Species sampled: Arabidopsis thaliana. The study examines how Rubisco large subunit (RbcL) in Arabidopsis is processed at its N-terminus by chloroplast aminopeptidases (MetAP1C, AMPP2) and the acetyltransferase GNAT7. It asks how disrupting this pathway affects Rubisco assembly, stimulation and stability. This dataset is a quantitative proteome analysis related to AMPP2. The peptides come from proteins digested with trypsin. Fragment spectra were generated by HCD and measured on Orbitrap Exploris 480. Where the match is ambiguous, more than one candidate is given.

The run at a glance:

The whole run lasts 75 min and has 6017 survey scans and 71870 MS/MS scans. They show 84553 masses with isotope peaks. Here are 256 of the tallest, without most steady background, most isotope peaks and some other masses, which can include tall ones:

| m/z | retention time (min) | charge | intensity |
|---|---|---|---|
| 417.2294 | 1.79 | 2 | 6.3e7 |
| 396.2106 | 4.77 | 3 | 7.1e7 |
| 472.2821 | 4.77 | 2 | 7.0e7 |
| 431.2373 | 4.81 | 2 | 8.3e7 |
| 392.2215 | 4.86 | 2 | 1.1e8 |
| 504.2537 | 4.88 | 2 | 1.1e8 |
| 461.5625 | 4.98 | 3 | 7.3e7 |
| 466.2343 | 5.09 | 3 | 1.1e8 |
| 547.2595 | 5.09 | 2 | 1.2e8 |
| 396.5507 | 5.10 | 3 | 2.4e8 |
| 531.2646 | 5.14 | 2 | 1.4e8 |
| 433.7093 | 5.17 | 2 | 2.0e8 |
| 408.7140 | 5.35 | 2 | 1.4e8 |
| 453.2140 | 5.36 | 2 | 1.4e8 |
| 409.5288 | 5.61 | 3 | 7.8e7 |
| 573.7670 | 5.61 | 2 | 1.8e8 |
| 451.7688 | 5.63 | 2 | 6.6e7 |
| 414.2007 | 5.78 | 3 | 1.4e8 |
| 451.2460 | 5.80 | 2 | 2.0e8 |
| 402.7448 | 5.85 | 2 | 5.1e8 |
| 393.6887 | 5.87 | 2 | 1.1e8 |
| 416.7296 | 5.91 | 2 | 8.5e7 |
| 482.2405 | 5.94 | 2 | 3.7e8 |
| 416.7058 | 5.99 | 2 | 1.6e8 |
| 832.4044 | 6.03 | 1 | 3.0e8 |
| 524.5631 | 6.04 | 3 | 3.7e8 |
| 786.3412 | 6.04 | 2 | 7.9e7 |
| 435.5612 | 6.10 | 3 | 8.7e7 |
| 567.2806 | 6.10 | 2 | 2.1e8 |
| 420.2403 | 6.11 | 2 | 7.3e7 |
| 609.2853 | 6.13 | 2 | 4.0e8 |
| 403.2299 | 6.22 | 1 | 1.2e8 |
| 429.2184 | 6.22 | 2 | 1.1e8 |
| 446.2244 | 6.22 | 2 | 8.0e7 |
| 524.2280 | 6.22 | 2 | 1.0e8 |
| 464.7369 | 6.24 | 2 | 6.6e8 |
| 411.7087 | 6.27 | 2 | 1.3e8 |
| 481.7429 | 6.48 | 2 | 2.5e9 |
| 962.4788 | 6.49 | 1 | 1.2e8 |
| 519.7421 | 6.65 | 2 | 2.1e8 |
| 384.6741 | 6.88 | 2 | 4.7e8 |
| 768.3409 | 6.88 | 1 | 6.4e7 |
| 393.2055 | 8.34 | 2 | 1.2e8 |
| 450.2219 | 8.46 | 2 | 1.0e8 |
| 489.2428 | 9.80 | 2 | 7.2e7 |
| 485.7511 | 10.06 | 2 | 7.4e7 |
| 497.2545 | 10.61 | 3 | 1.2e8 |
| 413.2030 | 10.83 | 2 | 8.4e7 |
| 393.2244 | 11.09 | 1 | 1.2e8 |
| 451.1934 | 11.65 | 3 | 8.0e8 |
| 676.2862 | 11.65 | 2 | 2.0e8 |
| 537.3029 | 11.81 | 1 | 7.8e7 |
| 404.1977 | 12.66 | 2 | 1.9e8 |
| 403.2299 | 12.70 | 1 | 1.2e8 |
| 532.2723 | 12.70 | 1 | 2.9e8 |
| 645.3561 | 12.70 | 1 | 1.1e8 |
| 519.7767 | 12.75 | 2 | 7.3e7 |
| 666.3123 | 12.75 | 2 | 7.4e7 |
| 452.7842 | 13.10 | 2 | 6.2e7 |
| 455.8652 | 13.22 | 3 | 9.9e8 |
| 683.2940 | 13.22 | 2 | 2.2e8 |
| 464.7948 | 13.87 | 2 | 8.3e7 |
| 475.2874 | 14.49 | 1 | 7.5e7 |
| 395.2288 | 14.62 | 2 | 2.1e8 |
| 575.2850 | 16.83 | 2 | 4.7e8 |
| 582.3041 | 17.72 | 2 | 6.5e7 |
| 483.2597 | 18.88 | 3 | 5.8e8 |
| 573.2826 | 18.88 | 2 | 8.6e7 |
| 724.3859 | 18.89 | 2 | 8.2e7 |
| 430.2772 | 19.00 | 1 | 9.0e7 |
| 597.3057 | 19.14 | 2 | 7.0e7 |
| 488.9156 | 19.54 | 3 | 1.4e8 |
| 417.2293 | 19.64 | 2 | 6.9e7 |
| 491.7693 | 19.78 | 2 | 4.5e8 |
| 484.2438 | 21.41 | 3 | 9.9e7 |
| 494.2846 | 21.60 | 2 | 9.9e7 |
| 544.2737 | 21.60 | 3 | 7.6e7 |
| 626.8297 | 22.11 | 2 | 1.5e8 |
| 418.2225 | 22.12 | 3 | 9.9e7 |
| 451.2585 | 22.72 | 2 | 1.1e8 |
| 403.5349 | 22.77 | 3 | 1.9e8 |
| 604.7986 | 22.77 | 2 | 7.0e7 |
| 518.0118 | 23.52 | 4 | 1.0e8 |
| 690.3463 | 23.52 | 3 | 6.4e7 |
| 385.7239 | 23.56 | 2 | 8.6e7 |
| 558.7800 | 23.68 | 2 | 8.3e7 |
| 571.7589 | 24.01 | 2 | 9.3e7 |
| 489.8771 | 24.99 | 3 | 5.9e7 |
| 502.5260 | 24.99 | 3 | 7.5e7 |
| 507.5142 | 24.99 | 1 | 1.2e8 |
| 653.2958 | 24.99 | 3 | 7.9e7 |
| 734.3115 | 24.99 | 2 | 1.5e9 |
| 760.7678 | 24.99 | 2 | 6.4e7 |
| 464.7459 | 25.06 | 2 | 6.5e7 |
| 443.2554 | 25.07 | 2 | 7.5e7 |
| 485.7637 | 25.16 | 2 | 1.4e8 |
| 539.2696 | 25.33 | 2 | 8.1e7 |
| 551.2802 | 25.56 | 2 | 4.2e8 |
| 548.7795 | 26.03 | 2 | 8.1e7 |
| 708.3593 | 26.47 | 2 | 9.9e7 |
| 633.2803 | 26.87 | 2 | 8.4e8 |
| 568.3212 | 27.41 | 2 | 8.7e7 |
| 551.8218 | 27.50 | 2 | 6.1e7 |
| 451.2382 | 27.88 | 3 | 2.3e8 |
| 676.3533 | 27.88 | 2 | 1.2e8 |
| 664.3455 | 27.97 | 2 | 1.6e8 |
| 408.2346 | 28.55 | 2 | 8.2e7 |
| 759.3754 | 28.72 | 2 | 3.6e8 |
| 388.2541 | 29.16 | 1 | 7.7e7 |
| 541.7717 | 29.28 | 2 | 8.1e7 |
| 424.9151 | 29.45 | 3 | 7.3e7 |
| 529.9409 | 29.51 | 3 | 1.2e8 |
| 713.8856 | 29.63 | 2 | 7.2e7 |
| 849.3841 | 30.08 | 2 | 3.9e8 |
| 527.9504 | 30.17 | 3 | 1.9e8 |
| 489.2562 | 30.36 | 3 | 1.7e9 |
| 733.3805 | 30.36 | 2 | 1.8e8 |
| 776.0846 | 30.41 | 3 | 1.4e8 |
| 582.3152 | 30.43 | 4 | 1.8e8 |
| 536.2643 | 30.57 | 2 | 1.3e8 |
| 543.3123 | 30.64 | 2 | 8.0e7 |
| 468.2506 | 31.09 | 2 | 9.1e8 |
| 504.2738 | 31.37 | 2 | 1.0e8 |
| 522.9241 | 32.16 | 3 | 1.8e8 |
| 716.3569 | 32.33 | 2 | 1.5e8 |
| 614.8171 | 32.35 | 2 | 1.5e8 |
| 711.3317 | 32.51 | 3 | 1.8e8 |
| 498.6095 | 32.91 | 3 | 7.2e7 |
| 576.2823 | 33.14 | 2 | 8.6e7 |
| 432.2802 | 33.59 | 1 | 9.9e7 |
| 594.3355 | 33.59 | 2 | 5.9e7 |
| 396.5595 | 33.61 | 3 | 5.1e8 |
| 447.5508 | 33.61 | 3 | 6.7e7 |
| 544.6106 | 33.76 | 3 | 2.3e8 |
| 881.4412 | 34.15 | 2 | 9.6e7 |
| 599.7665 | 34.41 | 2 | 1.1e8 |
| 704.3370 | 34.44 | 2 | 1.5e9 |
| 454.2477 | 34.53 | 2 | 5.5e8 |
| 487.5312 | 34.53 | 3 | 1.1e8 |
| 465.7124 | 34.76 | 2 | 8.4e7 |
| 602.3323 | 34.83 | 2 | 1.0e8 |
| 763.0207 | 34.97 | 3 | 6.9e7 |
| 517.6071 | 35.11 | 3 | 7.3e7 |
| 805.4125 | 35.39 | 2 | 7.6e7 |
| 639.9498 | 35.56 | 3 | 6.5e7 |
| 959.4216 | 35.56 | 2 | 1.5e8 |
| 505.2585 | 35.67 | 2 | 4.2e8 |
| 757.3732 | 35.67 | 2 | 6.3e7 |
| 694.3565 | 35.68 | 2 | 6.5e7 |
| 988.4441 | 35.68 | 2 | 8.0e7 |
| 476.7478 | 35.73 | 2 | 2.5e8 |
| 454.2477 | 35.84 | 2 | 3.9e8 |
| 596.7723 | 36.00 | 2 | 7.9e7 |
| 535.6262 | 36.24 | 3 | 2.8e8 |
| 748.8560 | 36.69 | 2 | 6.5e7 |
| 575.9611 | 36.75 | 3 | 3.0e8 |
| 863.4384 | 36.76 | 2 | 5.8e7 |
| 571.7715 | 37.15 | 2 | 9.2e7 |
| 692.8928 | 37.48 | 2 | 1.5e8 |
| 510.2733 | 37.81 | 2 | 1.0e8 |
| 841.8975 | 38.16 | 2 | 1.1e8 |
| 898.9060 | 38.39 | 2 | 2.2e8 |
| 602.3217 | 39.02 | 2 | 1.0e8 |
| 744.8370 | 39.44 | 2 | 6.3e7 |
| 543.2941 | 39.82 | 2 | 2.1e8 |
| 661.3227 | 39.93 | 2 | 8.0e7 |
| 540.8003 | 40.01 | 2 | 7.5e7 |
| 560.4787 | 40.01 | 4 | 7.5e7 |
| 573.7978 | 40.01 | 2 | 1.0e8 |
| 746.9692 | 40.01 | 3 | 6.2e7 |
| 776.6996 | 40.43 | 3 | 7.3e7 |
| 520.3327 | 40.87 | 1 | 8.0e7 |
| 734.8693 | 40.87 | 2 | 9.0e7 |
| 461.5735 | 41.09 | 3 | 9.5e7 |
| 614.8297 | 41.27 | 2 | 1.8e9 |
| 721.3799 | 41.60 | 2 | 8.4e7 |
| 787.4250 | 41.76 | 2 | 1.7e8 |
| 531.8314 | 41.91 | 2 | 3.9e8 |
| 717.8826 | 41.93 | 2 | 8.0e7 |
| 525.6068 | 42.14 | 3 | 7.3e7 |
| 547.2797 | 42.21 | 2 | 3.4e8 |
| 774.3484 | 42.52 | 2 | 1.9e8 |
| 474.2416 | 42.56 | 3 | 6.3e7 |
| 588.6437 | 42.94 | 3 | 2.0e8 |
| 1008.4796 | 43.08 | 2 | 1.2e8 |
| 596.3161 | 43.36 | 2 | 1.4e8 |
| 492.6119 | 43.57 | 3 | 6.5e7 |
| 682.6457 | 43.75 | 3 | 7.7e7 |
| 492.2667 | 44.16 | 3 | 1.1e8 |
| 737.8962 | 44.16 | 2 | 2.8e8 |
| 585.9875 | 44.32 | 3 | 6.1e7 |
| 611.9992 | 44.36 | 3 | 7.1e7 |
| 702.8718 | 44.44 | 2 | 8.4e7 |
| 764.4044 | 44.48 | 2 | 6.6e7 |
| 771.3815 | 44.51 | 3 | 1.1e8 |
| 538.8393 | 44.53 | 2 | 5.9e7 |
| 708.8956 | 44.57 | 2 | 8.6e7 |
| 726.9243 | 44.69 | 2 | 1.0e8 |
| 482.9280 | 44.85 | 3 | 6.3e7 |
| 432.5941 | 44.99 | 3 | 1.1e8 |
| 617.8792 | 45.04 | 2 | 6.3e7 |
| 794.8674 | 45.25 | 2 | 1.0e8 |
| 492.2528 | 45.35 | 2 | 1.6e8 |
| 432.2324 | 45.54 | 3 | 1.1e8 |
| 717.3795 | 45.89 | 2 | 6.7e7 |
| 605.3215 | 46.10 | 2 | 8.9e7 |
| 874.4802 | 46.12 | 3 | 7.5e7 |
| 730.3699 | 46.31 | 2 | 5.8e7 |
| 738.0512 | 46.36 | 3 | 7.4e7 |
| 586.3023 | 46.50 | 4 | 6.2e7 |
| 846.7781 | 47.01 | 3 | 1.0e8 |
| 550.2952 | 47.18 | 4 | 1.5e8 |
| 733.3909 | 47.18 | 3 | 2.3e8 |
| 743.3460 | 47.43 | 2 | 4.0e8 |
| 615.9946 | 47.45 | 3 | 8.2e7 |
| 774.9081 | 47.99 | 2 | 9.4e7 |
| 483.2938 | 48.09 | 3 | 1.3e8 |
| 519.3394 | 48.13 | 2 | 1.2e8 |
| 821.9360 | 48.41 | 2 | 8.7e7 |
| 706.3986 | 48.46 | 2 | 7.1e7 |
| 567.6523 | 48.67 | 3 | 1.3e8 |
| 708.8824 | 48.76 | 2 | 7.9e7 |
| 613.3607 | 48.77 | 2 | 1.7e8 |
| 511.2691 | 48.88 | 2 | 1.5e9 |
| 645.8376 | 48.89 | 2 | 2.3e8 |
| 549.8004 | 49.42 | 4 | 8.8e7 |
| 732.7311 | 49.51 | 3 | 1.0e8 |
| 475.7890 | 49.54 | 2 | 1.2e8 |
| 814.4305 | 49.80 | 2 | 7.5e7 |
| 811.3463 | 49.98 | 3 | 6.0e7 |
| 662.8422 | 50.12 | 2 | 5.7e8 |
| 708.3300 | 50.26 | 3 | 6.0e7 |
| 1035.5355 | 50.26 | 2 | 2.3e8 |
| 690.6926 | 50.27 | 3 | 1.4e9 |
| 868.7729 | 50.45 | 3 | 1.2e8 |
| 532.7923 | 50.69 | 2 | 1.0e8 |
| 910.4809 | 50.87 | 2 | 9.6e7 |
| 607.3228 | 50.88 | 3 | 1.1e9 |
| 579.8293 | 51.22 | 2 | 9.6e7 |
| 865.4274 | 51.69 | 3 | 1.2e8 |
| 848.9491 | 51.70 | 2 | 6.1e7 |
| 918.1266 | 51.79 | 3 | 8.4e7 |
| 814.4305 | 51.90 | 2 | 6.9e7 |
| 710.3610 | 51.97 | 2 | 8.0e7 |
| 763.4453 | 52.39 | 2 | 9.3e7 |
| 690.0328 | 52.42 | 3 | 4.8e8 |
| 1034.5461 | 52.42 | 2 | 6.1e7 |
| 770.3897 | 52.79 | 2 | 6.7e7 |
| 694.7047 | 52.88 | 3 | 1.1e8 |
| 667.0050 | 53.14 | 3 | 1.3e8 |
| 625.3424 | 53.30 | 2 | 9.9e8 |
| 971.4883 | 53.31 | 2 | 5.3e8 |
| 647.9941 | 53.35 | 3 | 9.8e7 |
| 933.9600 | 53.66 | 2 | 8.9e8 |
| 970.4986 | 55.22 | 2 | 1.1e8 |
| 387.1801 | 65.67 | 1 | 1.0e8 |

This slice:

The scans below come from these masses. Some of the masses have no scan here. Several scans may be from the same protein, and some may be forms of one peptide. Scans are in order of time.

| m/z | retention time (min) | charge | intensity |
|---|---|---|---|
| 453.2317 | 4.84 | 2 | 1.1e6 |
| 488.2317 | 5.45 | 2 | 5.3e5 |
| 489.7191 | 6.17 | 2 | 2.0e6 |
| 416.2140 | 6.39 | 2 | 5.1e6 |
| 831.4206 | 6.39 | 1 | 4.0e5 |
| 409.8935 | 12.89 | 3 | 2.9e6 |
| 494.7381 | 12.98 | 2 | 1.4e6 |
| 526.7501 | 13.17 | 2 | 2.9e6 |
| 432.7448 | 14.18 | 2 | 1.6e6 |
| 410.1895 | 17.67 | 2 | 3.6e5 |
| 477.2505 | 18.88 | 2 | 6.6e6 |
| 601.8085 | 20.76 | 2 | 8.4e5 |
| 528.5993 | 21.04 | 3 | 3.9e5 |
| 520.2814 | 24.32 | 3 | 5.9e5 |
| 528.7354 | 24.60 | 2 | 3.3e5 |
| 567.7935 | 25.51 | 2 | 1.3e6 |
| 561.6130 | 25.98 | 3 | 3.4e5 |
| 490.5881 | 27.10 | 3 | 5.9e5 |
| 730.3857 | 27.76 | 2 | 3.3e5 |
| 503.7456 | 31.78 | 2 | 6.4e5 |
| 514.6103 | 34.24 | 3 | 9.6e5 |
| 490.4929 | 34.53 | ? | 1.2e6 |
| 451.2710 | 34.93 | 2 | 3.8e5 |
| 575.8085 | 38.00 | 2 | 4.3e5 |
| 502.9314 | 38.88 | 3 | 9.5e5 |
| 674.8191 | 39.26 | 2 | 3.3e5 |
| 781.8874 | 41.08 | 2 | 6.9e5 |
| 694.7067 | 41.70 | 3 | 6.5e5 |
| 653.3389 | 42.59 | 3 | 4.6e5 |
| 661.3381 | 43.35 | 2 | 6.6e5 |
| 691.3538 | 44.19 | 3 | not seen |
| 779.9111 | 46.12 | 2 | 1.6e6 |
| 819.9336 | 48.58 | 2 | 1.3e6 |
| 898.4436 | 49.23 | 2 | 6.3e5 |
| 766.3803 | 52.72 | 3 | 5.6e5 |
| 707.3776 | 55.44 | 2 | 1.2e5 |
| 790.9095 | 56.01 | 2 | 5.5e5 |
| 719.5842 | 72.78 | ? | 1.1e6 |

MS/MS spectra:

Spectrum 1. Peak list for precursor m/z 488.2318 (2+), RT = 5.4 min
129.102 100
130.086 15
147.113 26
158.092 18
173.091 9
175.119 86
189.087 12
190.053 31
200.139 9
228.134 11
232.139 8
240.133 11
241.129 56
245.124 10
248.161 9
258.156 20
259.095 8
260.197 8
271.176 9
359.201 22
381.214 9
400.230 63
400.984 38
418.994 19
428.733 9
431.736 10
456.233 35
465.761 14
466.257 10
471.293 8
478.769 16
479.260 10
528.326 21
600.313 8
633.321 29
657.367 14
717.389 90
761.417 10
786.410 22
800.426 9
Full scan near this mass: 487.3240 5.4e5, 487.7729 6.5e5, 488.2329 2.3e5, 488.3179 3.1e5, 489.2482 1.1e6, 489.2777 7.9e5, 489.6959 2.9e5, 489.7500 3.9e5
Assigned peaks:
175.119,y1
400.230,y4
456.233,precursor-CH4SO(2+)
190.053,b1
786.410,y7
528.326,y5
158.092,y1-NH3
657.367,y6
232.139,y2
Proposed sequence: [+42.0106]-M[+15.9949]EEKPAGR - 0.99
From: UDP-glycosyltransferase 76E11 (UGT76E11, Q9SNB1)

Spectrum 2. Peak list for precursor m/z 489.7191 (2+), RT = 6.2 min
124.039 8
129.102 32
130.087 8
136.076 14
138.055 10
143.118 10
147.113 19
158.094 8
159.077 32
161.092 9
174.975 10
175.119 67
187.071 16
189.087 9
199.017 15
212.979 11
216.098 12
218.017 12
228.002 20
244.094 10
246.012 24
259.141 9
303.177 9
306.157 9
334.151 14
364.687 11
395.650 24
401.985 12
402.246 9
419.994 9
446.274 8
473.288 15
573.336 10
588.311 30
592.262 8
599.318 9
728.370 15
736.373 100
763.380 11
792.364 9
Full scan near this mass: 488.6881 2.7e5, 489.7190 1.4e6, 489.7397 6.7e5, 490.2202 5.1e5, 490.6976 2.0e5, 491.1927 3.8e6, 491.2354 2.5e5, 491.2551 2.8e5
Assigned peaks:
175.119,y1
159.077,a2
588.311,y5
187.071,b2
728.370,y7-CH4SO
473.288,y4
216.098,a3
244.094,b3
402.246,y3
303.177,y2
792.364,y7
158.094,y1-NH3
Proposed sequence: DAGM[+15.9949]DAVQR - 0.99
From: Isopentenyl-diphosphate Delta-isomerase I, chloroplastic (IPP1, Q38929) (or a close relative)

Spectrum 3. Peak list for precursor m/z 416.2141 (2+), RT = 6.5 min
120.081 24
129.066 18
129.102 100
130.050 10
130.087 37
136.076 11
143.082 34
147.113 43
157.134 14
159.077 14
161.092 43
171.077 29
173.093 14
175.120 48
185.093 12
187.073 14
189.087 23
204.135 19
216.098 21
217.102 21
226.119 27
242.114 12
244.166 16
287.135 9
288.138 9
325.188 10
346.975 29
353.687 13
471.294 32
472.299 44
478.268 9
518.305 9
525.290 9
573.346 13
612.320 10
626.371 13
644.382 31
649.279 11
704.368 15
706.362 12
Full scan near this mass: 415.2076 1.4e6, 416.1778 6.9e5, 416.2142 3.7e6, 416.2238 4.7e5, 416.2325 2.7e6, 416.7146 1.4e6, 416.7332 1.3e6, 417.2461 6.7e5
Assigned peaks:
129.102,y1-H2O
147.113,y1
130.087,y1-NH3
204.135,y2
129.066,b2
Proposed sequence: GAGEAIEGK - 0.90
From: Tetraspanin-8 (TET8, Q8S8Q6)

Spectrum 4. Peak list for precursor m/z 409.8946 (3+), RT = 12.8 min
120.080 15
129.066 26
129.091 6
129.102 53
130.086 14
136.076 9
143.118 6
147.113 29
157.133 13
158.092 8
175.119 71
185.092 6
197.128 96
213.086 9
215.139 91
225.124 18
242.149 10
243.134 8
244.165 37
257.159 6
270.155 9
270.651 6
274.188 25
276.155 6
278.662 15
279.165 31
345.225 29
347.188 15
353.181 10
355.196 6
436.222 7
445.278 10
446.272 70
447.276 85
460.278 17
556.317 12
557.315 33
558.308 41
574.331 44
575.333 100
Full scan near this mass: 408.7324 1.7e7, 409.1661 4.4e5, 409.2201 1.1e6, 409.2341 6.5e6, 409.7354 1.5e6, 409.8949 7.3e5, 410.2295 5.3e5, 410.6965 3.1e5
Assigned peaks:
129.102,y1-H2O
244.165,y2
147.113,y1
278.662,b5(2+)
130.086,y1-NH3
556.317,b5
436.222,b8(2+)
Proposed sequence: KLEGQSNNIPK - 0.90
From: Peroxisomal membrane protein PEX14 (PEX14, Q9FXT6)

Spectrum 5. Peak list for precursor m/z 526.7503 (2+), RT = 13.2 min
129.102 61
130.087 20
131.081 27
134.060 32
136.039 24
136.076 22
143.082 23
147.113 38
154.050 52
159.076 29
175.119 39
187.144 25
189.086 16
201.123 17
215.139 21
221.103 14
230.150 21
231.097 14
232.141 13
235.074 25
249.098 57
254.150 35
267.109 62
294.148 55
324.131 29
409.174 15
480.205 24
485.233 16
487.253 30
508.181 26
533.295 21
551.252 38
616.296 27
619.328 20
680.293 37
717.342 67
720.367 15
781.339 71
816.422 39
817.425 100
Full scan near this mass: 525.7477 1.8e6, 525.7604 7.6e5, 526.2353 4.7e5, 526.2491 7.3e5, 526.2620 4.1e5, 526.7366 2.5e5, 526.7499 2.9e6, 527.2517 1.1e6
Assigned peaks:
781.339,y7
717.342,y7-CH4SO
129.102,y1-H2O
294.148,y2
147.113,y1
551.252,y5
680.293,y6
254.150,b3-H2O
487.253,y5-CH4SO
159.076,b2
616.296,y6-CH4SO
131.081,a2
230.150,y2-CH4SO
130.087,y1-NH3
409.174,y3
Proposed sequence: GTITEAADM[+15.9949]K - 0.99
From: Isopentenyl-diphosphate Delta-isomerase I, chloroplastic (IPP1, Q38929)

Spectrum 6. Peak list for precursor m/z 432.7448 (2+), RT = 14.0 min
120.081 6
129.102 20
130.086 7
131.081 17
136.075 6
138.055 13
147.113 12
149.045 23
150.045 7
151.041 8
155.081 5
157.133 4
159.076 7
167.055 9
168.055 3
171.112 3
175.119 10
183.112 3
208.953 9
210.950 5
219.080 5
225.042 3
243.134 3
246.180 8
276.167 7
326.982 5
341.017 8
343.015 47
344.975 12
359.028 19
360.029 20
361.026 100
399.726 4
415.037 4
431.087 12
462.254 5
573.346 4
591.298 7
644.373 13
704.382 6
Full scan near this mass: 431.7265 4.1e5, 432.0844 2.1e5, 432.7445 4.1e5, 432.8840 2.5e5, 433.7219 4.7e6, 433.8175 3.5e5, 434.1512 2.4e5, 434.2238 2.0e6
Assigned peaks:
129.102,y1-H2O
147.113,y1
276.167,b2
130.086,y1-NH3
120.081,imm F
Proposed sequence: KFDIVDK - 0.40
From: Bifunctional phosphatase IMPL2, chloroplastic (HISN7, Q6NPM8), if the peptide is right

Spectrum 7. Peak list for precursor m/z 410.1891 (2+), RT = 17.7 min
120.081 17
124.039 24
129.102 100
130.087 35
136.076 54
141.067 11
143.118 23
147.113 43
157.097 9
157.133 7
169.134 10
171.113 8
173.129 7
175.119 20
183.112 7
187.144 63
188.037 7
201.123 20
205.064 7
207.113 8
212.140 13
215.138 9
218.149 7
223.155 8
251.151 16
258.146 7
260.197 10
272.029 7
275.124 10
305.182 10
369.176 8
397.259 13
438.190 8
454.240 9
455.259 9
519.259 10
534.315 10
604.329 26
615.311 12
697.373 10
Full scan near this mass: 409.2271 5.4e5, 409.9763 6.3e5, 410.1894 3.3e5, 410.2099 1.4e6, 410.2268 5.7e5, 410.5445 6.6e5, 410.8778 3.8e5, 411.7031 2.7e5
Assigned peaks:
129.102,y1-H2O
136.076,imm Y
147.113,y1
130.087,y1-NH3
201.123,y2-NH3
120.081,imm F
615.311,y5
141.067,b2-CH4SO
305.182,y3
218.149,y2
205.064,b2
Proposed sequence: GM[+15.9949]YFSAK - 0.98
From: NAD-dependent malic enzyme 2, mitochondrial (NAD-ME2, Q8L7K9)

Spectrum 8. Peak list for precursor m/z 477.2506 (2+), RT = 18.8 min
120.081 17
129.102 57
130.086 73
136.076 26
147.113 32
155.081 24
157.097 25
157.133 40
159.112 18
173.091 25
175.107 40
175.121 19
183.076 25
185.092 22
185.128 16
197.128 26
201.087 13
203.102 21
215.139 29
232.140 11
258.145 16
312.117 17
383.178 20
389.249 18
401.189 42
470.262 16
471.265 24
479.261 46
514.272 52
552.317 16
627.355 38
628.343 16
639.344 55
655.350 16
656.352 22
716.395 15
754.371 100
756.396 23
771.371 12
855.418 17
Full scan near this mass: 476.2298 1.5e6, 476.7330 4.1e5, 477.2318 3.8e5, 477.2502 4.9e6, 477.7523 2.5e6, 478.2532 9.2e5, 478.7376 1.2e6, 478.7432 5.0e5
Assigned peaks:
130.086,y1-NH3
129.102,y1-H2O
639.344,y6-NH3
147.113,y1
173.091,a2
183.076,b2-H2O
656.352,y6
470.262,y4
201.087,b2
Proposed sequence: EAPVSEPPK - 0.98
From: Polynucleotide adenylyltransferase family protein (AGS1, F4INK3)

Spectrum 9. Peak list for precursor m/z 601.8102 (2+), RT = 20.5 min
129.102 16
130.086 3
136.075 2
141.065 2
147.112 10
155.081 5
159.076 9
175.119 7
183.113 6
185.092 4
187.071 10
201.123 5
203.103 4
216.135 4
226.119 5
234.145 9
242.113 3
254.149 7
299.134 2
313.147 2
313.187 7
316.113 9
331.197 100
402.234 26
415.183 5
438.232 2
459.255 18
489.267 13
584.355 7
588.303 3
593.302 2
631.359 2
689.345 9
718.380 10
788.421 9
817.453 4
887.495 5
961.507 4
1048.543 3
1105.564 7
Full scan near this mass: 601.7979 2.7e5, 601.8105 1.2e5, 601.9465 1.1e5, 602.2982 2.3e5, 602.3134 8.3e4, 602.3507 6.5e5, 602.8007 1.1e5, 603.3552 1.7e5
Assigned peaks:
718.380,y7
1105.564,y12
175.119,y1
155.081,b2
961.507,y10
817.453,y8
1048.543,y11
242.113,b3
299.134,b4
631.359,y6
593.302,precursor-NH3(2+)
Proposed sequence: PGSGSVSGLASQR - 0.90
From: Phosphatidylserine decarboxylase proenzyme 2 (PSD2, A0A7G2F3P2)

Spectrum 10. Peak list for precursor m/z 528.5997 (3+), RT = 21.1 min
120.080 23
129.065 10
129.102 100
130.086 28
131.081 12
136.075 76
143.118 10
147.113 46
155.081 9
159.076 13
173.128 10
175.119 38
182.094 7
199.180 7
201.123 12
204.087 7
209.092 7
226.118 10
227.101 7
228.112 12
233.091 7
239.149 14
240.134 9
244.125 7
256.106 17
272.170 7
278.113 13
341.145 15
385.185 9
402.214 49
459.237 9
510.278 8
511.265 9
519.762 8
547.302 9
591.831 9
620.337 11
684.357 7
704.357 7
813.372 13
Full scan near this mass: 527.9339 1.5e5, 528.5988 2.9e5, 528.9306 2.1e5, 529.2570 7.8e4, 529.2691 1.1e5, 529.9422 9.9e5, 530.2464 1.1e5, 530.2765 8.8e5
Assigned peaks: none made
Proposed sequence: unknown

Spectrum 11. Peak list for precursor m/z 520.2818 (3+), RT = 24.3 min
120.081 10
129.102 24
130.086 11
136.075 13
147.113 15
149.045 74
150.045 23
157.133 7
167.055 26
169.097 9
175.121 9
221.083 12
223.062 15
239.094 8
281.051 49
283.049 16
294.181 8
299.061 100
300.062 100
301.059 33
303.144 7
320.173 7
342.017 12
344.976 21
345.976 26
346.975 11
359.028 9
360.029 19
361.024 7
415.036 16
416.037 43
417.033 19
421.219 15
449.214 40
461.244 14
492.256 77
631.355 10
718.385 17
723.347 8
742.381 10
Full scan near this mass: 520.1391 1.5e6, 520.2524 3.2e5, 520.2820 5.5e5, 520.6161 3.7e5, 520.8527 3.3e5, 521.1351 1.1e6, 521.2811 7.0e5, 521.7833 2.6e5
Against scan 9, this peptide measures about 356.22 Da heavier. The peaks in common include scan 9's y1, y6 and y7.
Assigned peaks:
718.385,y7
461.244,y4
631.355,y6
742.381,b8
175.121,y1
Proposed sequence: LSRPGSGSVSGLASQR - 0.90
From: Phosphatidylserine decarboxylase proenzyme 2 (PSD2, A0A7G2F3P2)

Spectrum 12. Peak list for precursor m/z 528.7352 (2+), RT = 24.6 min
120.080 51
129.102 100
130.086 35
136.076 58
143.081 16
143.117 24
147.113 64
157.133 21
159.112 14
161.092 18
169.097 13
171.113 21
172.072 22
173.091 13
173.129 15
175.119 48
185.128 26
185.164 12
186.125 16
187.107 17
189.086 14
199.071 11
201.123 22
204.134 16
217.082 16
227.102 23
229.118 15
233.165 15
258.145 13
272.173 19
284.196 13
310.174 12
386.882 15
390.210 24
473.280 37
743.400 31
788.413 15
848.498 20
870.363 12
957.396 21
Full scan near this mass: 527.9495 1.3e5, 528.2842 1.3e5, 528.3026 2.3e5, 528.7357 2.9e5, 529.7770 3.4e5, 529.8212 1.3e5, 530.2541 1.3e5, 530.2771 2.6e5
Assigned peaks:
129.102,y1-H2O
147.113,y1
136.076,imm Y
130.086,y1-NH3
390.210,y3
957.396,y8
187.107,b2
204.134,y2
186.125,y2-H2O
159.112,a2
169.097,b2-H2O
870.363,y7
Proposed sequence: VSDDSYWGK - 0.99
From: Tetraspanin-3 (TET3, Q9M1E7)

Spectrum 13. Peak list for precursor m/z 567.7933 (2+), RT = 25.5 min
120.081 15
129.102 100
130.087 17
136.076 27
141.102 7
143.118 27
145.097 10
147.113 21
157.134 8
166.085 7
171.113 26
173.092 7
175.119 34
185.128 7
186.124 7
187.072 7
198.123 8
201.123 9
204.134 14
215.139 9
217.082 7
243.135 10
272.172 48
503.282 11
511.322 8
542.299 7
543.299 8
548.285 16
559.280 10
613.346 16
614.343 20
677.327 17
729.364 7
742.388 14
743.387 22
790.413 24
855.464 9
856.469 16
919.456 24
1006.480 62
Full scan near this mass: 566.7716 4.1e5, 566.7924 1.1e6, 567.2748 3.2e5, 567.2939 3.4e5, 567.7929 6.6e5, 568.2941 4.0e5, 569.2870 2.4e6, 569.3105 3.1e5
Assigned peaks:
1006.480,y8
272.172,y2
175.119,y1
919.456,y7
790.413,y6
677.327,y5
548.285,y4
120.081,imm F
559.280,precursor-NH3(2+)
198.123,b2-H2O
Proposed sequence: KSELEFEPR - 0.99
From: Dolichyl-diphosphooligosaccharide--protein glycosyltransferase subunit 1B (OST1B, Q9ZUA0)

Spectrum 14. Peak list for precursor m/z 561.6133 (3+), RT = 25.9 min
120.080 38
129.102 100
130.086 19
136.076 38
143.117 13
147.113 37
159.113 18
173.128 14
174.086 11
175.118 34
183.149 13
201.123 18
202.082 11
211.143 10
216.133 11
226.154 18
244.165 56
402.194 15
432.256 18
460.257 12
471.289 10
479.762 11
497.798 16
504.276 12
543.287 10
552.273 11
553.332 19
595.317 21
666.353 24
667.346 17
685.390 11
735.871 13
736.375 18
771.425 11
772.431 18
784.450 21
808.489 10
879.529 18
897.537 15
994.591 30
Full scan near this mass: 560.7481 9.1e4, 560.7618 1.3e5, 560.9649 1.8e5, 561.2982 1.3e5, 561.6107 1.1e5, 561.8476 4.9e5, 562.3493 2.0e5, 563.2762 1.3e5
Assigned peaks:
136.076,imm Y
175.118,y1
666.353,y6
595.317,y5
432.256,y4
736.375,y13(2+) isotope
667.346,y12(2+)
402.194,b7(2+)
735.871,y13(2+)
Proposed sequence: DPHRPAEDVAYSVAR - 0.99
From: Beta-galactosidase 10 (BGAL10, Q9FN08)
Probably mixed in: KPLVEAVAAPK (2+), giving y1 147.113, b2 226.154, y2 244.165, y7 685.390, y8 784.450, b8 808.489, b9 879.529, y9 897.537, y10 994.591

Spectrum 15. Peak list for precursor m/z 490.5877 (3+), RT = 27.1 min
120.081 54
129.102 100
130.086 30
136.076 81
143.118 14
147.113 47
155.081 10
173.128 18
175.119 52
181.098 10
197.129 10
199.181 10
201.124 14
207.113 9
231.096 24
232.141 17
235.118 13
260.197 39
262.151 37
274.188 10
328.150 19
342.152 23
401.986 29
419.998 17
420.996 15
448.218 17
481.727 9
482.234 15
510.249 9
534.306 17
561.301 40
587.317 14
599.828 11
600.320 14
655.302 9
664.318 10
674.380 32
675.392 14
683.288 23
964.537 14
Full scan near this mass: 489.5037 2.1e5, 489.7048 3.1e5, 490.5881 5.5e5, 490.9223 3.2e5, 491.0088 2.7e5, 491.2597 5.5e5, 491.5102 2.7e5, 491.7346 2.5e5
Assigned peaks:
136.076,imm Y
175.119,y1
561.301,y5
674.380,y6
683.288,b6
342.152,b6(2+)
232.141,y2
448.218,y4
181.098,y3(2+)
Proposed sequence: STHGYHIILSEGR - 0.99
From: Peptidyl-prolyl cis-trans isomerase (At1g26550, A0A178WE75)

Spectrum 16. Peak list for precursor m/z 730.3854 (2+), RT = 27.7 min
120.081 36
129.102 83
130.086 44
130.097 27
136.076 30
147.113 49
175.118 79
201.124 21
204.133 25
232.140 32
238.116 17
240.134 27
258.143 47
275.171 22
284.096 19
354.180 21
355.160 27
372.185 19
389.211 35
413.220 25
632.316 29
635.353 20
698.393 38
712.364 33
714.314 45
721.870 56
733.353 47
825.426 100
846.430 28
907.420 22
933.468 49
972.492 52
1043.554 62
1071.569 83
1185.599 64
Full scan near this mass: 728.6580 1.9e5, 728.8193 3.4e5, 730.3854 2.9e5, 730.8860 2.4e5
Assigned peaks:
825.426,b8
129.102,y1-H2O
1071.569,b10
1185.599,b11
721.870,precursor-NH3(2+)
972.492,b9
147.113,y1
933.468,y8-NH3
733.353,y6-NH3
258.143,y2-NH3
130.086,y1-NH3
120.081,imm F
389.211,y3
413.220,b4
275.171,y2
201.124,int IS
635.353,y5
372.185,y3-NH3
Proposed sequence: AQGRPISDFVNQK - 0.99
From: NAD-dependent malic enzyme 2, mitochondrial (NAD-ME2, Q8L7K9)

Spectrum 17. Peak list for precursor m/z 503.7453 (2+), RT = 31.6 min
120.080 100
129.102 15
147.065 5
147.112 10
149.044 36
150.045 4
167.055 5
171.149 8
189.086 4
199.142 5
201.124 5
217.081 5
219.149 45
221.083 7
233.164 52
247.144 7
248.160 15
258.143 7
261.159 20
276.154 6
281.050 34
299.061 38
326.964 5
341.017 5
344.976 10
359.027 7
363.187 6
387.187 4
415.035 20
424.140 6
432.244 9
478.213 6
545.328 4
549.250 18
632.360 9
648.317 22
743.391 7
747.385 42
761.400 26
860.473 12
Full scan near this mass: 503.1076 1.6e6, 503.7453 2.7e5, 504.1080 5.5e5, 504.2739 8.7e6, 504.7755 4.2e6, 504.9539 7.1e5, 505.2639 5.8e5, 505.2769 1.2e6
Assigned peaks:
648.317,y6
549.250,y5
129.102,y1-H2O
147.112,y1
258.143,y2-H2O
363.187,y3
276.154,y2
478.213,y4
201.124,a2
Proposed sequence: DIEVADSEK picked at isotope +1 - 0.90
Probably mixed in: FVESLGVEK (2+), giving b2 247.144, y4 432.244, y5 545.328, y6 632.360, y7 761.400, y8 860.473

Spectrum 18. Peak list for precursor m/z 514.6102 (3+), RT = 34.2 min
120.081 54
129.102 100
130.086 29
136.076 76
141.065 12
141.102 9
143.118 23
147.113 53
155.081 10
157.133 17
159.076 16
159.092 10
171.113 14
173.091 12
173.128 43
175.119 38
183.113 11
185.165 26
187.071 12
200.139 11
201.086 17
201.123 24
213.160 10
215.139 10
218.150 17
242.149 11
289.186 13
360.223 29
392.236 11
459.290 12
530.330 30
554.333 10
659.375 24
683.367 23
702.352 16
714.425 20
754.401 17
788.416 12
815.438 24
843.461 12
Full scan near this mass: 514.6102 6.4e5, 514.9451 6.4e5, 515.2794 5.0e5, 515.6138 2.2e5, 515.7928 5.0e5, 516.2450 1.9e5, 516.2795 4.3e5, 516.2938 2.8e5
Assigned peaks:
129.102,y1-H2O
147.113,y1
530.330,y6
360.223,y4
130.086,y1-NH3
201.123,y2-NH3
659.375,y7
683.367,b7
218.150,y2
754.401,b8
159.076,a2
289.186,y3
788.416,y8
187.071,b2
459.290,y5
200.139,y2-H2O
242.149,int AVA
Proposed sequence: ADAKPSLAEEAVAAAK - 0.99
From: Peroxisomal membrane protein PEX14 (PEX14, Q9FXT6)

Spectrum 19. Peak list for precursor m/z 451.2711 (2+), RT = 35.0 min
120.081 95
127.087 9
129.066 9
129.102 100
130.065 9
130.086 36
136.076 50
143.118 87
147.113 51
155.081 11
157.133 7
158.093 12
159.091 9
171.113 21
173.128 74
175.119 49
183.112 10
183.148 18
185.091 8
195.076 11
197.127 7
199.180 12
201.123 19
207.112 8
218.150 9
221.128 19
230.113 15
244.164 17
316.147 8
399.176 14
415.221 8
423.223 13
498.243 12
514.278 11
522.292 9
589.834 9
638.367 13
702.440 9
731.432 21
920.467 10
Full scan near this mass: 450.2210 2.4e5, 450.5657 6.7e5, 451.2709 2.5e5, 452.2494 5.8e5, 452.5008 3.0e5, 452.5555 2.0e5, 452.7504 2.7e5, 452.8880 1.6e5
Assigned peaks:
129.102,y1-H2O
143.118,a2
147.113,y1
130.086,y1-NH3
171.113,b2
731.432,y7
201.123,y2-NH3
218.150,y2
415.221,int DSLV
Proposed sequence: GIDSLVVAK - 0.90
From: Protein disulfide isomerase-like 1-3 (PDIL1-3, Q8VX13)

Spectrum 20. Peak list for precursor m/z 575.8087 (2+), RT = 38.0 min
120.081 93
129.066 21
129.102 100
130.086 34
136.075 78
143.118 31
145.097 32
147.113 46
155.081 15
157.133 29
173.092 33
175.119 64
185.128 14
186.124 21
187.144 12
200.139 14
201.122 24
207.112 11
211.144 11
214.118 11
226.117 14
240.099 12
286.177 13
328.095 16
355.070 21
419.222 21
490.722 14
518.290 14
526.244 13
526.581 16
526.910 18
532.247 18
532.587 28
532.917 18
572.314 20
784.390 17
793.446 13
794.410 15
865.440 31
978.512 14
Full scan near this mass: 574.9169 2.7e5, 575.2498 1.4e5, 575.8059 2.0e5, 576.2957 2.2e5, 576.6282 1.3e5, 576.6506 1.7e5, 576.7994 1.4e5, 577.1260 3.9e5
Assigned peaks:
129.102,y1-H2O
120.081,imm F
147.113,y1
130.086,y1-NH3
173.092,b2
145.097,a2
865.440,y8
419.222,y4
794.410,y7
155.081,b2-H2O
978.512,y9
518.290,y5
286.177,b3
Proposed sequence: TAIAEFVSANK - 0.99
From: Protein disulfide isomerase-like 1-3 (PDIL1-3, Q8VX13)

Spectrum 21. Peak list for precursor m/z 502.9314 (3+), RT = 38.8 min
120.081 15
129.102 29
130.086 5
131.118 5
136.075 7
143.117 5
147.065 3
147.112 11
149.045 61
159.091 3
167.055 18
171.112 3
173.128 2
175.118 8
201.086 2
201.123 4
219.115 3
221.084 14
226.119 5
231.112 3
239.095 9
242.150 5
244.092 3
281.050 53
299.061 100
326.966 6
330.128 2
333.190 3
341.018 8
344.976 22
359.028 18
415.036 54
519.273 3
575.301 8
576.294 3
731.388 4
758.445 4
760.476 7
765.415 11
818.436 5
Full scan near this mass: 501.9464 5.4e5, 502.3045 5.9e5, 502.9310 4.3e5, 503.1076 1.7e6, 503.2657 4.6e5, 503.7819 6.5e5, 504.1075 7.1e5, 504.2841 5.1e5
Assigned peaks:
129.102,y1-H2O
120.081,imm F
147.112,y1
575.301,y5
818.436,y8
130.086,y1-NH3
731.388,y7
Proposed sequence: GKNEFLSGVAEEVK - 0.90
From: Preprotein translocase subunit SECE1 (SECE1, O23342)

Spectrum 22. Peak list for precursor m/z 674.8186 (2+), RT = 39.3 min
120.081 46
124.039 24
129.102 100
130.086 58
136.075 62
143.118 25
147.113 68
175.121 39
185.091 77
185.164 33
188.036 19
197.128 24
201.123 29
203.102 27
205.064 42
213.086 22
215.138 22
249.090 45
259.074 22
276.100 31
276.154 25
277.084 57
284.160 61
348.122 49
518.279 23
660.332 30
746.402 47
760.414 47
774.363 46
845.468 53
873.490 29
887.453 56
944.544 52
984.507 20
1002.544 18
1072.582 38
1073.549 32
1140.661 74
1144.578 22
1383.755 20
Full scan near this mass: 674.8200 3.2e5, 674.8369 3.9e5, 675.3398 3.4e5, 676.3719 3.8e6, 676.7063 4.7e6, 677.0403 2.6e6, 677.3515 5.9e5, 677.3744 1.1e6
Assigned peaks:
887.453,y8
774.363,y7
205.064,b2
175.121,y1
1073.549,y9
276.100,b3
660.332,y6
1144.578,y10
Proposed sequence: GM[+15.9949]AWLNGEEIGR - 0.99
From: Beta-galactosidase 10 (BGAL10, Q9FN08)
Probably mixed in: M[+15.9949]EAQILELEEK (2+), giving y1 147.113, y2 276.154, b2 277.084, b3 348.122, y4 518.279, y7 873.490, y9 1072.582

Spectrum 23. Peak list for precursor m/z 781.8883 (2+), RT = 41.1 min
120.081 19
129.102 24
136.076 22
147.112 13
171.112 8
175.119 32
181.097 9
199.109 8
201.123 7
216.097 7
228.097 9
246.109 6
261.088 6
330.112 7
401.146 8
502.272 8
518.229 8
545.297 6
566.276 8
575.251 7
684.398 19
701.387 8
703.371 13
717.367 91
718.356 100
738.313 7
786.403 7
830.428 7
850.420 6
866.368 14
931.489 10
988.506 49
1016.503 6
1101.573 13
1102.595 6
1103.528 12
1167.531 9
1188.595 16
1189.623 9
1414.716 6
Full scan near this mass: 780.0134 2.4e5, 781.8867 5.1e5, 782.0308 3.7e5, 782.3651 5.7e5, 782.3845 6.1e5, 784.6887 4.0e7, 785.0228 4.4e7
Assigned peaks:
988.506,y9
175.119,y1
1101.573,y10
1103.528,b11
931.489,y8
228.097,b3-H2O
701.387,y6
830.428,y7
246.109,b3
Proposed sequence: SGTESLGTELQGIDR - 0.99
From: Vacuolar protein sorting-associated protein 25 (VPS25, Q8VZC9)

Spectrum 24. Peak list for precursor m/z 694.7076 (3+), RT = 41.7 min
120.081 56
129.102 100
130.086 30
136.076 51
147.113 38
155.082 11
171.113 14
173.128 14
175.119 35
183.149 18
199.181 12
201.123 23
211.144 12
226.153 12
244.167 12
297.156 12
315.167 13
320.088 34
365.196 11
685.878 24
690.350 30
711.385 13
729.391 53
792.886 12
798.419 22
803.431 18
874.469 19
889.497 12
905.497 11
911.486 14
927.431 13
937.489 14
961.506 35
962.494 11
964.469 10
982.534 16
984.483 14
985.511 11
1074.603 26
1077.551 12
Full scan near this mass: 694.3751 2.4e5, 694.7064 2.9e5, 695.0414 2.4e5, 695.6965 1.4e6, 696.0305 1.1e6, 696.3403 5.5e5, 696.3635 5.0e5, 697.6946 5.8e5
Assigned peaks:
129.102,y1-H2O
120.081,imm F
729.391,y8
147.113,y1
130.086,y1-NH3
171.113,b2
711.385,y8-H2O
315.167,int SGAV
1077.551,b10
365.196,y8(2+)
964.469,b9
Proposed sequence: LGVEGEHLELFKPGNSGAVK picked at isotope +1 - 0.90
From: Beta-galactosidase 10 (BGAL10, Q9FN08)

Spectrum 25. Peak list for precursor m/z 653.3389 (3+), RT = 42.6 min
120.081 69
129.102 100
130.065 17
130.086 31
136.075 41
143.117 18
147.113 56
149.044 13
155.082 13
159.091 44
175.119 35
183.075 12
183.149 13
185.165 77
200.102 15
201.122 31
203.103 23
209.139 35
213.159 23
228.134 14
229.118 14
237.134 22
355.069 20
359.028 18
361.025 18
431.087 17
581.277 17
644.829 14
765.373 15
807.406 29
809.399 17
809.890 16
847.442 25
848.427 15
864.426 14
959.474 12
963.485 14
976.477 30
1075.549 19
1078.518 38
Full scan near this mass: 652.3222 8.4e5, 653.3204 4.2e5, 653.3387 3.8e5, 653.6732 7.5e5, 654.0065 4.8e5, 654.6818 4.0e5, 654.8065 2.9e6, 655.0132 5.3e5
Assigned peaks:
129.102,y1-H2O
185.165,a2
147.113,y1
130.086,y1-NH3
201.122,y2-NH3
976.477,y9
213.159,b2
1075.549,y10
809.399,y15(2+)
765.373,y14-NH3(2+)
864.426,y16-H2O(2+)
959.474,y9-NH3
Proposed sequence: VLQAQDDIVNAMKDQAAK - 0.90
From: V-type proton ATPase subunit E1 (VHA-E1, Q39258)

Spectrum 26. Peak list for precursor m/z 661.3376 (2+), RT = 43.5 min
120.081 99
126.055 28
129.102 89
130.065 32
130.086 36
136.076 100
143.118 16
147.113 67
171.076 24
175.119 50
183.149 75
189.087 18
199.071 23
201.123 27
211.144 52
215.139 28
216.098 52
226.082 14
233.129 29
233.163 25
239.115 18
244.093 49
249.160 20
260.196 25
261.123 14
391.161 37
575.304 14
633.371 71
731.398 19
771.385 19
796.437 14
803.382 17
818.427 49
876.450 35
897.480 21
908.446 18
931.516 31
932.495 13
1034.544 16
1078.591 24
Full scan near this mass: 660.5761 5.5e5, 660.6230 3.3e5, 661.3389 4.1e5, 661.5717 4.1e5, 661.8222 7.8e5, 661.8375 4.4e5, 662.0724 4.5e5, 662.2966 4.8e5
Relative to scan 21, the neutral mass is about 185.11 Da lighter. The peaks in common include that scan's y1, y5, y7 and y8.
Assigned peaks:
120.081,imm F
129.102,y1-H2O
147.113,y1
216.098,a2
818.427,y8
244.093,b2
391.161,b3
130.086,y1-NH3
931.516,y9
1078.591,y10
731.398,y7
226.082,b2-H2O
575.304,y5
Proposed sequence: NEFLSGVAEEVK - 0.99
From: Preprotein translocase subunit SECE1 (SECE1, O23342)

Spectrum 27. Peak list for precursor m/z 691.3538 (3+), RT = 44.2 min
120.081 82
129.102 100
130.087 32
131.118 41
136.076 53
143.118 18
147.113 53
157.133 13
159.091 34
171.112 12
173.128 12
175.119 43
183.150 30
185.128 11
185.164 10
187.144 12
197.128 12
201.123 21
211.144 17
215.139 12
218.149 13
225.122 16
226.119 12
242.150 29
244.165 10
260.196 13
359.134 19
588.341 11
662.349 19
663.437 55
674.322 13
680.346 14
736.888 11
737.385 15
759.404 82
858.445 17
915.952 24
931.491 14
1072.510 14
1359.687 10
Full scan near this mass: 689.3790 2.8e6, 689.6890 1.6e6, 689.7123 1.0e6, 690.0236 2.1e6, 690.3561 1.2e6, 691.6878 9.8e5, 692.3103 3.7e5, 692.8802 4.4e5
Assigned peaks:
129.102,y1-H2O
120.081,imm F
759.404,y7
147.113,y1
159.091,imm W
130.087,y1-NH3
242.150,b2
915.952,y17(2+)
201.123,y2-NH3
662.349,y6
359.134,int DGW
858.445,y16(2+)
225.122,b2-NH3
737.385,y14(2+) isotope
680.346,y13(2+)
218.149,y2
197.128,int VP
736.888,y14(2+)
1359.687,y13
Proposed sequence: LQDGWLSNGDKVPPAEFAK - 0.90
From: Peptidyl-prolyl cis-trans isomerase (At1g26550, A0A178WE75)

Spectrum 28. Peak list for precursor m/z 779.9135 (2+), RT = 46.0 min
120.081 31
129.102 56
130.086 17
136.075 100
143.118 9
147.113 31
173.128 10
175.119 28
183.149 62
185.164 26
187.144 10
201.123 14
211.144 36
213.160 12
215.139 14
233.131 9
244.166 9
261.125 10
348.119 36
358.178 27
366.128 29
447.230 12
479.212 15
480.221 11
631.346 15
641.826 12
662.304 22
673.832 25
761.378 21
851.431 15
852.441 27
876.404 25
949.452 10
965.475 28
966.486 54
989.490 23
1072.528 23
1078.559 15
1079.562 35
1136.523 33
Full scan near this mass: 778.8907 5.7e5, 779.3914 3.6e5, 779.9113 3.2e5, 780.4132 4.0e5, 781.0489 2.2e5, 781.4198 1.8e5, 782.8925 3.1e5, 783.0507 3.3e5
Assigned peaks:
129.102,y1-H2O
1136.523,y10
147.113,y1
358.178,int PIM[+15.9949]
185.164,a2
876.404,y8
673.832,y12(2+)
1072.528,y10-CH4SO
989.490,y9
662.304,y6
761.378,y7
130.086,y1-NH3
213.160,b2
Proposed sequence: VLPIM[+15.9949]LDVGTNNEK - 0.99
From: NAD-dependent malic enzyme 2, mitochondrial (NAD-ME2, Q8L7K9)

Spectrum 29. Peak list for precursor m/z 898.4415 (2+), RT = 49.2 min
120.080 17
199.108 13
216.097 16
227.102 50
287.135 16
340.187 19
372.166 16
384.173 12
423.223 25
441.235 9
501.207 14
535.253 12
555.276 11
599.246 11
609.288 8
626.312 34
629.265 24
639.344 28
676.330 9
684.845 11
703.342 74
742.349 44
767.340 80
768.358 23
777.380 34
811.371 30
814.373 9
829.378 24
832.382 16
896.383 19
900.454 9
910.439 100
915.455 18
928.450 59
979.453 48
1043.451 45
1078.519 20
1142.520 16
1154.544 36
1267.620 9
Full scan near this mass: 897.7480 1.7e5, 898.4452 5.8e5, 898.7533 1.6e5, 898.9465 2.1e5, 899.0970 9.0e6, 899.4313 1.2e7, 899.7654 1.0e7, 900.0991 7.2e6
Assigned peaks:
742.349,y7
Proposed sequence: DLQLQDLVEDGPPNSR - 0.60
From: Large ribosomal RNA subunit accumulation protein YCED homolog 2, chloroplastic (At3g19800, Q9C5M1), if the peptide is right
Probably mixed in: AYHEQLSVPEITNAVFEPASM[+15.9949]M[+15.9949]AK (3+), giving b3 372.166, b4 501.207, b5 629.265, y7 767.340, b7 829.378, y8 896.383, b8 928.450, y9 1043.451, y10 1142.520, b10 1154.544

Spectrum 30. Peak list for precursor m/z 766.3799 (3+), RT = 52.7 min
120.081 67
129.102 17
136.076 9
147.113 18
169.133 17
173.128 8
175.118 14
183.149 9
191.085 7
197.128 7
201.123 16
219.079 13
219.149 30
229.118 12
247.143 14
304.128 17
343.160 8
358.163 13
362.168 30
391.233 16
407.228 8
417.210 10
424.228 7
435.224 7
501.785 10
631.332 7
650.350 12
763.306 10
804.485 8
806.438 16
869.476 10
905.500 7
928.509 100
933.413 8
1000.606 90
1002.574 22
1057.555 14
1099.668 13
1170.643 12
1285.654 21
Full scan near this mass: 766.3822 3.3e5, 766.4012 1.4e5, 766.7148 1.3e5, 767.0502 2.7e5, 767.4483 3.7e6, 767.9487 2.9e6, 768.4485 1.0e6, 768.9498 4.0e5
Assigned peaks:
120.081,imm F
147.113,y1
129.102,y1-H2O
391.233,y3
806.438,y8
219.079,b2
650.350,y6
501.785,y10(2+)
763.306,b7
933.413,b9
343.160,int QDV
191.085,a2
905.500,y9
Proposed sequence: M[+15.9949]AGPFQDVAFNTPVGVTSAPFK - 0.90
From: Peptidyl-prolyl cis-trans isomerase (At1g26550, A0A178WE75)

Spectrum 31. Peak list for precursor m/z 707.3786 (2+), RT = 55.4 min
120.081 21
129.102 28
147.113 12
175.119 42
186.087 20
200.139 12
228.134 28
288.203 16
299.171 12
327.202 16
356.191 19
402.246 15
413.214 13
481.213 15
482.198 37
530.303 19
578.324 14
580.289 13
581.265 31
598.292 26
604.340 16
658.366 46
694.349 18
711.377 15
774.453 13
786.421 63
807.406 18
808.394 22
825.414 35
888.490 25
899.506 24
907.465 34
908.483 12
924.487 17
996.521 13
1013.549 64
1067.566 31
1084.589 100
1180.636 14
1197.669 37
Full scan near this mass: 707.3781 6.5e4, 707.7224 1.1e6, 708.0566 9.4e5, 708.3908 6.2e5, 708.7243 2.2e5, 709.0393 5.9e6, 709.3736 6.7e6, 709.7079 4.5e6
Assigned peaks:
175.119,y1
482.198,b7-NH3
581.265,b8-NH3
228.134,int AGV
598.292,b8
186.087,b2
694.349,b9-NH3
481.213,b7-H2O
711.377,b9
580.289,b8-H2O
299.171,int AVQ
Proposed sequence: QGGAGAGVIAVQETR - 0.90
From: Cupin type-1 domain-containing protein (AXX17_At5g36580, A0A178UQ18)
Probably mixed in: QNANAVLNVIANLQQQNLR (3+), giving y2 288.203, y3 402.246, y4 530.303, y5 658.366, y6 786.421, y7 899.506, b9 924.487, y8 1013.549, y9 1084.589, y10 1197.669

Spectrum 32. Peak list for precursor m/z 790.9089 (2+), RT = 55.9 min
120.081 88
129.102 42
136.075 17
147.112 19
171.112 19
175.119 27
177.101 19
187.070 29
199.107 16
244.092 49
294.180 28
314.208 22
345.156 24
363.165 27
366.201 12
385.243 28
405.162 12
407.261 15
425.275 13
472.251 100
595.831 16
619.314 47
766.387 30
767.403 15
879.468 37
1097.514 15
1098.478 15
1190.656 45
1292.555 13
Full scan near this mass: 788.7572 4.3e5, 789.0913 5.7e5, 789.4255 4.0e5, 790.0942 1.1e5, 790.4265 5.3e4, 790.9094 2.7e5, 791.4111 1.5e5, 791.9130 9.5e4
Assigned peaks:
472.251,y5
120.081,imm F
244.092,b3
619.314,y6
1190.656,y11
129.102,y1-H2O
879.468,y8
766.387,y7
187.070,b2
171.112,int PT-CO
147.112,y1
199.107,int PT
595.831,y11(2+)
425.275,int PTIL
Proposed sequence: ADGFPTILFFPGGNK - 0.99
From: Protein disulfide isomerase-like 1-3 (PDIL1-3, Q8VX13)

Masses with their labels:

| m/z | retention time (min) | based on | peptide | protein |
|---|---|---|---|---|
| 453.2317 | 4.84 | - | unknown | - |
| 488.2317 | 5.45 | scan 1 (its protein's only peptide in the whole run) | [+42.0106]-M[+15.9949]EEKPAGR | UGT76E11 (rests on one peptide) |
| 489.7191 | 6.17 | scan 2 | DAGM[+15.9949]DAVQR | IPP1 (or a close relative) |
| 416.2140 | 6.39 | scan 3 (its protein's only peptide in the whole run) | GAGEAIEGK | TET8 (rests on one peptide) |
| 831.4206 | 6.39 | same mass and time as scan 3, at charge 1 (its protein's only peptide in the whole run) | GAGEAIEGK | TET8 (rests on one peptide) |
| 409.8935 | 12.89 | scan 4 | KLEGQSNNIPK | PEX14 |
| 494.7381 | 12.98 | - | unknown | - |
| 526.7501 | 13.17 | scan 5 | GTITEAADM[+15.9949]K | IPP1 |
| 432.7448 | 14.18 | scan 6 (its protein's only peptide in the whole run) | KFDIVDK (only a guess) | HISN7, if the peptide is right (rests on one peptide) |
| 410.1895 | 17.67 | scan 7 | GM[+15.9949]YFSAK | NAD-ME2 |
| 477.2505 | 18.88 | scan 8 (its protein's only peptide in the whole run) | EAPVSEPPK | AGS1 (rests on one peptide) |
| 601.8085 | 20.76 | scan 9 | PGSGSVSGLASQR | PSD2 |
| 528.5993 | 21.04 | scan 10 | unknown | - |
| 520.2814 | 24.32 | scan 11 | LSRPGSGSVSGLASQR | PSD2 |
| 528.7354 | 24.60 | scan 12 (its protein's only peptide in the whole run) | VSDDSYWGK | TET3 (rests on one peptide) |
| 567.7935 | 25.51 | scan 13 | KSELEFEPR | OST1B |
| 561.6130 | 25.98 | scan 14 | DPHRPAEDVAYSVAR | BGAL10 |
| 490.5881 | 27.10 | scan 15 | STHGYHIILSEGR | Peptidyl-prolyl cis-trans isomerase (A0A178WE75) |
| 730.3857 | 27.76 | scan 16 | AQGRPISDFVNQK | NAD-ME2 |
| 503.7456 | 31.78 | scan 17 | DIEVADSEK picked at isotope +1 | - |
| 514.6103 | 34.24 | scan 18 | ADAKPSLAEEAVAAAK | PEX14 |
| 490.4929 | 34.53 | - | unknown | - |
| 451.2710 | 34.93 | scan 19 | GIDSLVVAK | PDIL1-3 |
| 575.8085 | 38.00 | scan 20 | TAIAEFVSANK | PDIL1-3 |
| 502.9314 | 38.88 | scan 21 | GKNEFLSGVAEEVK | SECE1 |
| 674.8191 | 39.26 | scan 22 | GM[+15.9949]AWLNGEEIGR | BGAL10 |
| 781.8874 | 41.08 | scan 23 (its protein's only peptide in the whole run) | SGTESLGTELQGIDR | VPS25 (rests on one peptide) |
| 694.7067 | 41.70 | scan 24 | LGVEGEHLELFKPGNSGAVK picked at isotope +1 | BGAL10 |
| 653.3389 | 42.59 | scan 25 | VLQAQDDIVNAMKDQAAK | VHA-E1 |
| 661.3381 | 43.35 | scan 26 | NEFLSGVAEEVK | SECE1 |
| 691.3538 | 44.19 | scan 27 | LQDGWLSNGDKVPPAEFAK | Peptidyl-prolyl cis-trans isomerase (A0A178WE75) |
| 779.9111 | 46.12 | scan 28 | VLPIM[+15.9949]LDVGTNNEK | NAD-ME2 |
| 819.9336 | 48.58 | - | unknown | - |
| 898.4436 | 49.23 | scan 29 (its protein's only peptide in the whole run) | DLQLQDLVEDGPPNSR (uncertain) | At3g19800, if the peptide is right (rests on one peptide) |
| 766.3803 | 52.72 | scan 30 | M[+15.9949]AGPFQDVAFNTPVGVTSAPFK | Peptidyl-prolyl cis-trans isomerase (A0A178WE75) |
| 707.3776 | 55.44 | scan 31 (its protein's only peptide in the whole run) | QGGAGAGVIAVQETR | Cupin type-1 domain-containing protein (A0A178UQ18) (rests on one peptide) |
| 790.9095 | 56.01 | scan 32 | ADGFPTILFFPGGNK | PDIL1-3 |
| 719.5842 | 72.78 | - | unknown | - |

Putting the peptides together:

- Scans 2 and 5: 2 peptides of Isopentenyl-diphosphate Delta-isomerase I, chloroplastic (IPP1, Q38929). These scans cover residues 64-72 and 277-286 of its 291 residues. 1 of the peptides could also come from a close relative.
- Scans 4 and 18: 2 peptides of Peroxisomal membrane protein PEX14 (PEX14, Q9FXT6). These scans cover residues 200-215 and 265-275 of its 507 residues.
- Scans 7, 16 and 28: 3 peptides of NAD-dependent malic enzyme 2, mitochondrial (NAD-ME2, Q8L7K9). These scans cover residues 156-162, 222-235 and 320-332 of its 607 residues.
- Scans 9 and 11: 2 peptides of Phosphatidylserine decarboxylase proenzyme 2 (PSD2, A0A7G2F3P2). These scans cover residues 1245-1260 of its 2192 residues.
- Scans 14, 22 and 24: 3 peptides of Beta-galactosidase 10 (BGAL10, Q9FN08). These scans cover residues 270-284, 593-612 and 651-662 of its 741 residues.
- Scans 15, 27 and 30: 3 peptides of Peptidyl-prolyl cis-trans isomerase (At1g26550, A0A178WE75). These scans cover residues 63-81 and 106-140 of its 142 residues.
- Scans 19, 20 and 32: 3 peptides of Protein disulfide isomerase-like 1-3 (PDIL1-3, Q8VX13). These scans cover residues 297-307, 486-494 and 507-521 of its 579 residues.
- Scans 21 and 26: 2 peptides of Preprotein translocase subunit SECE1 (SECE1, O23342). These scans cover residues 111-124 of its 177 residues.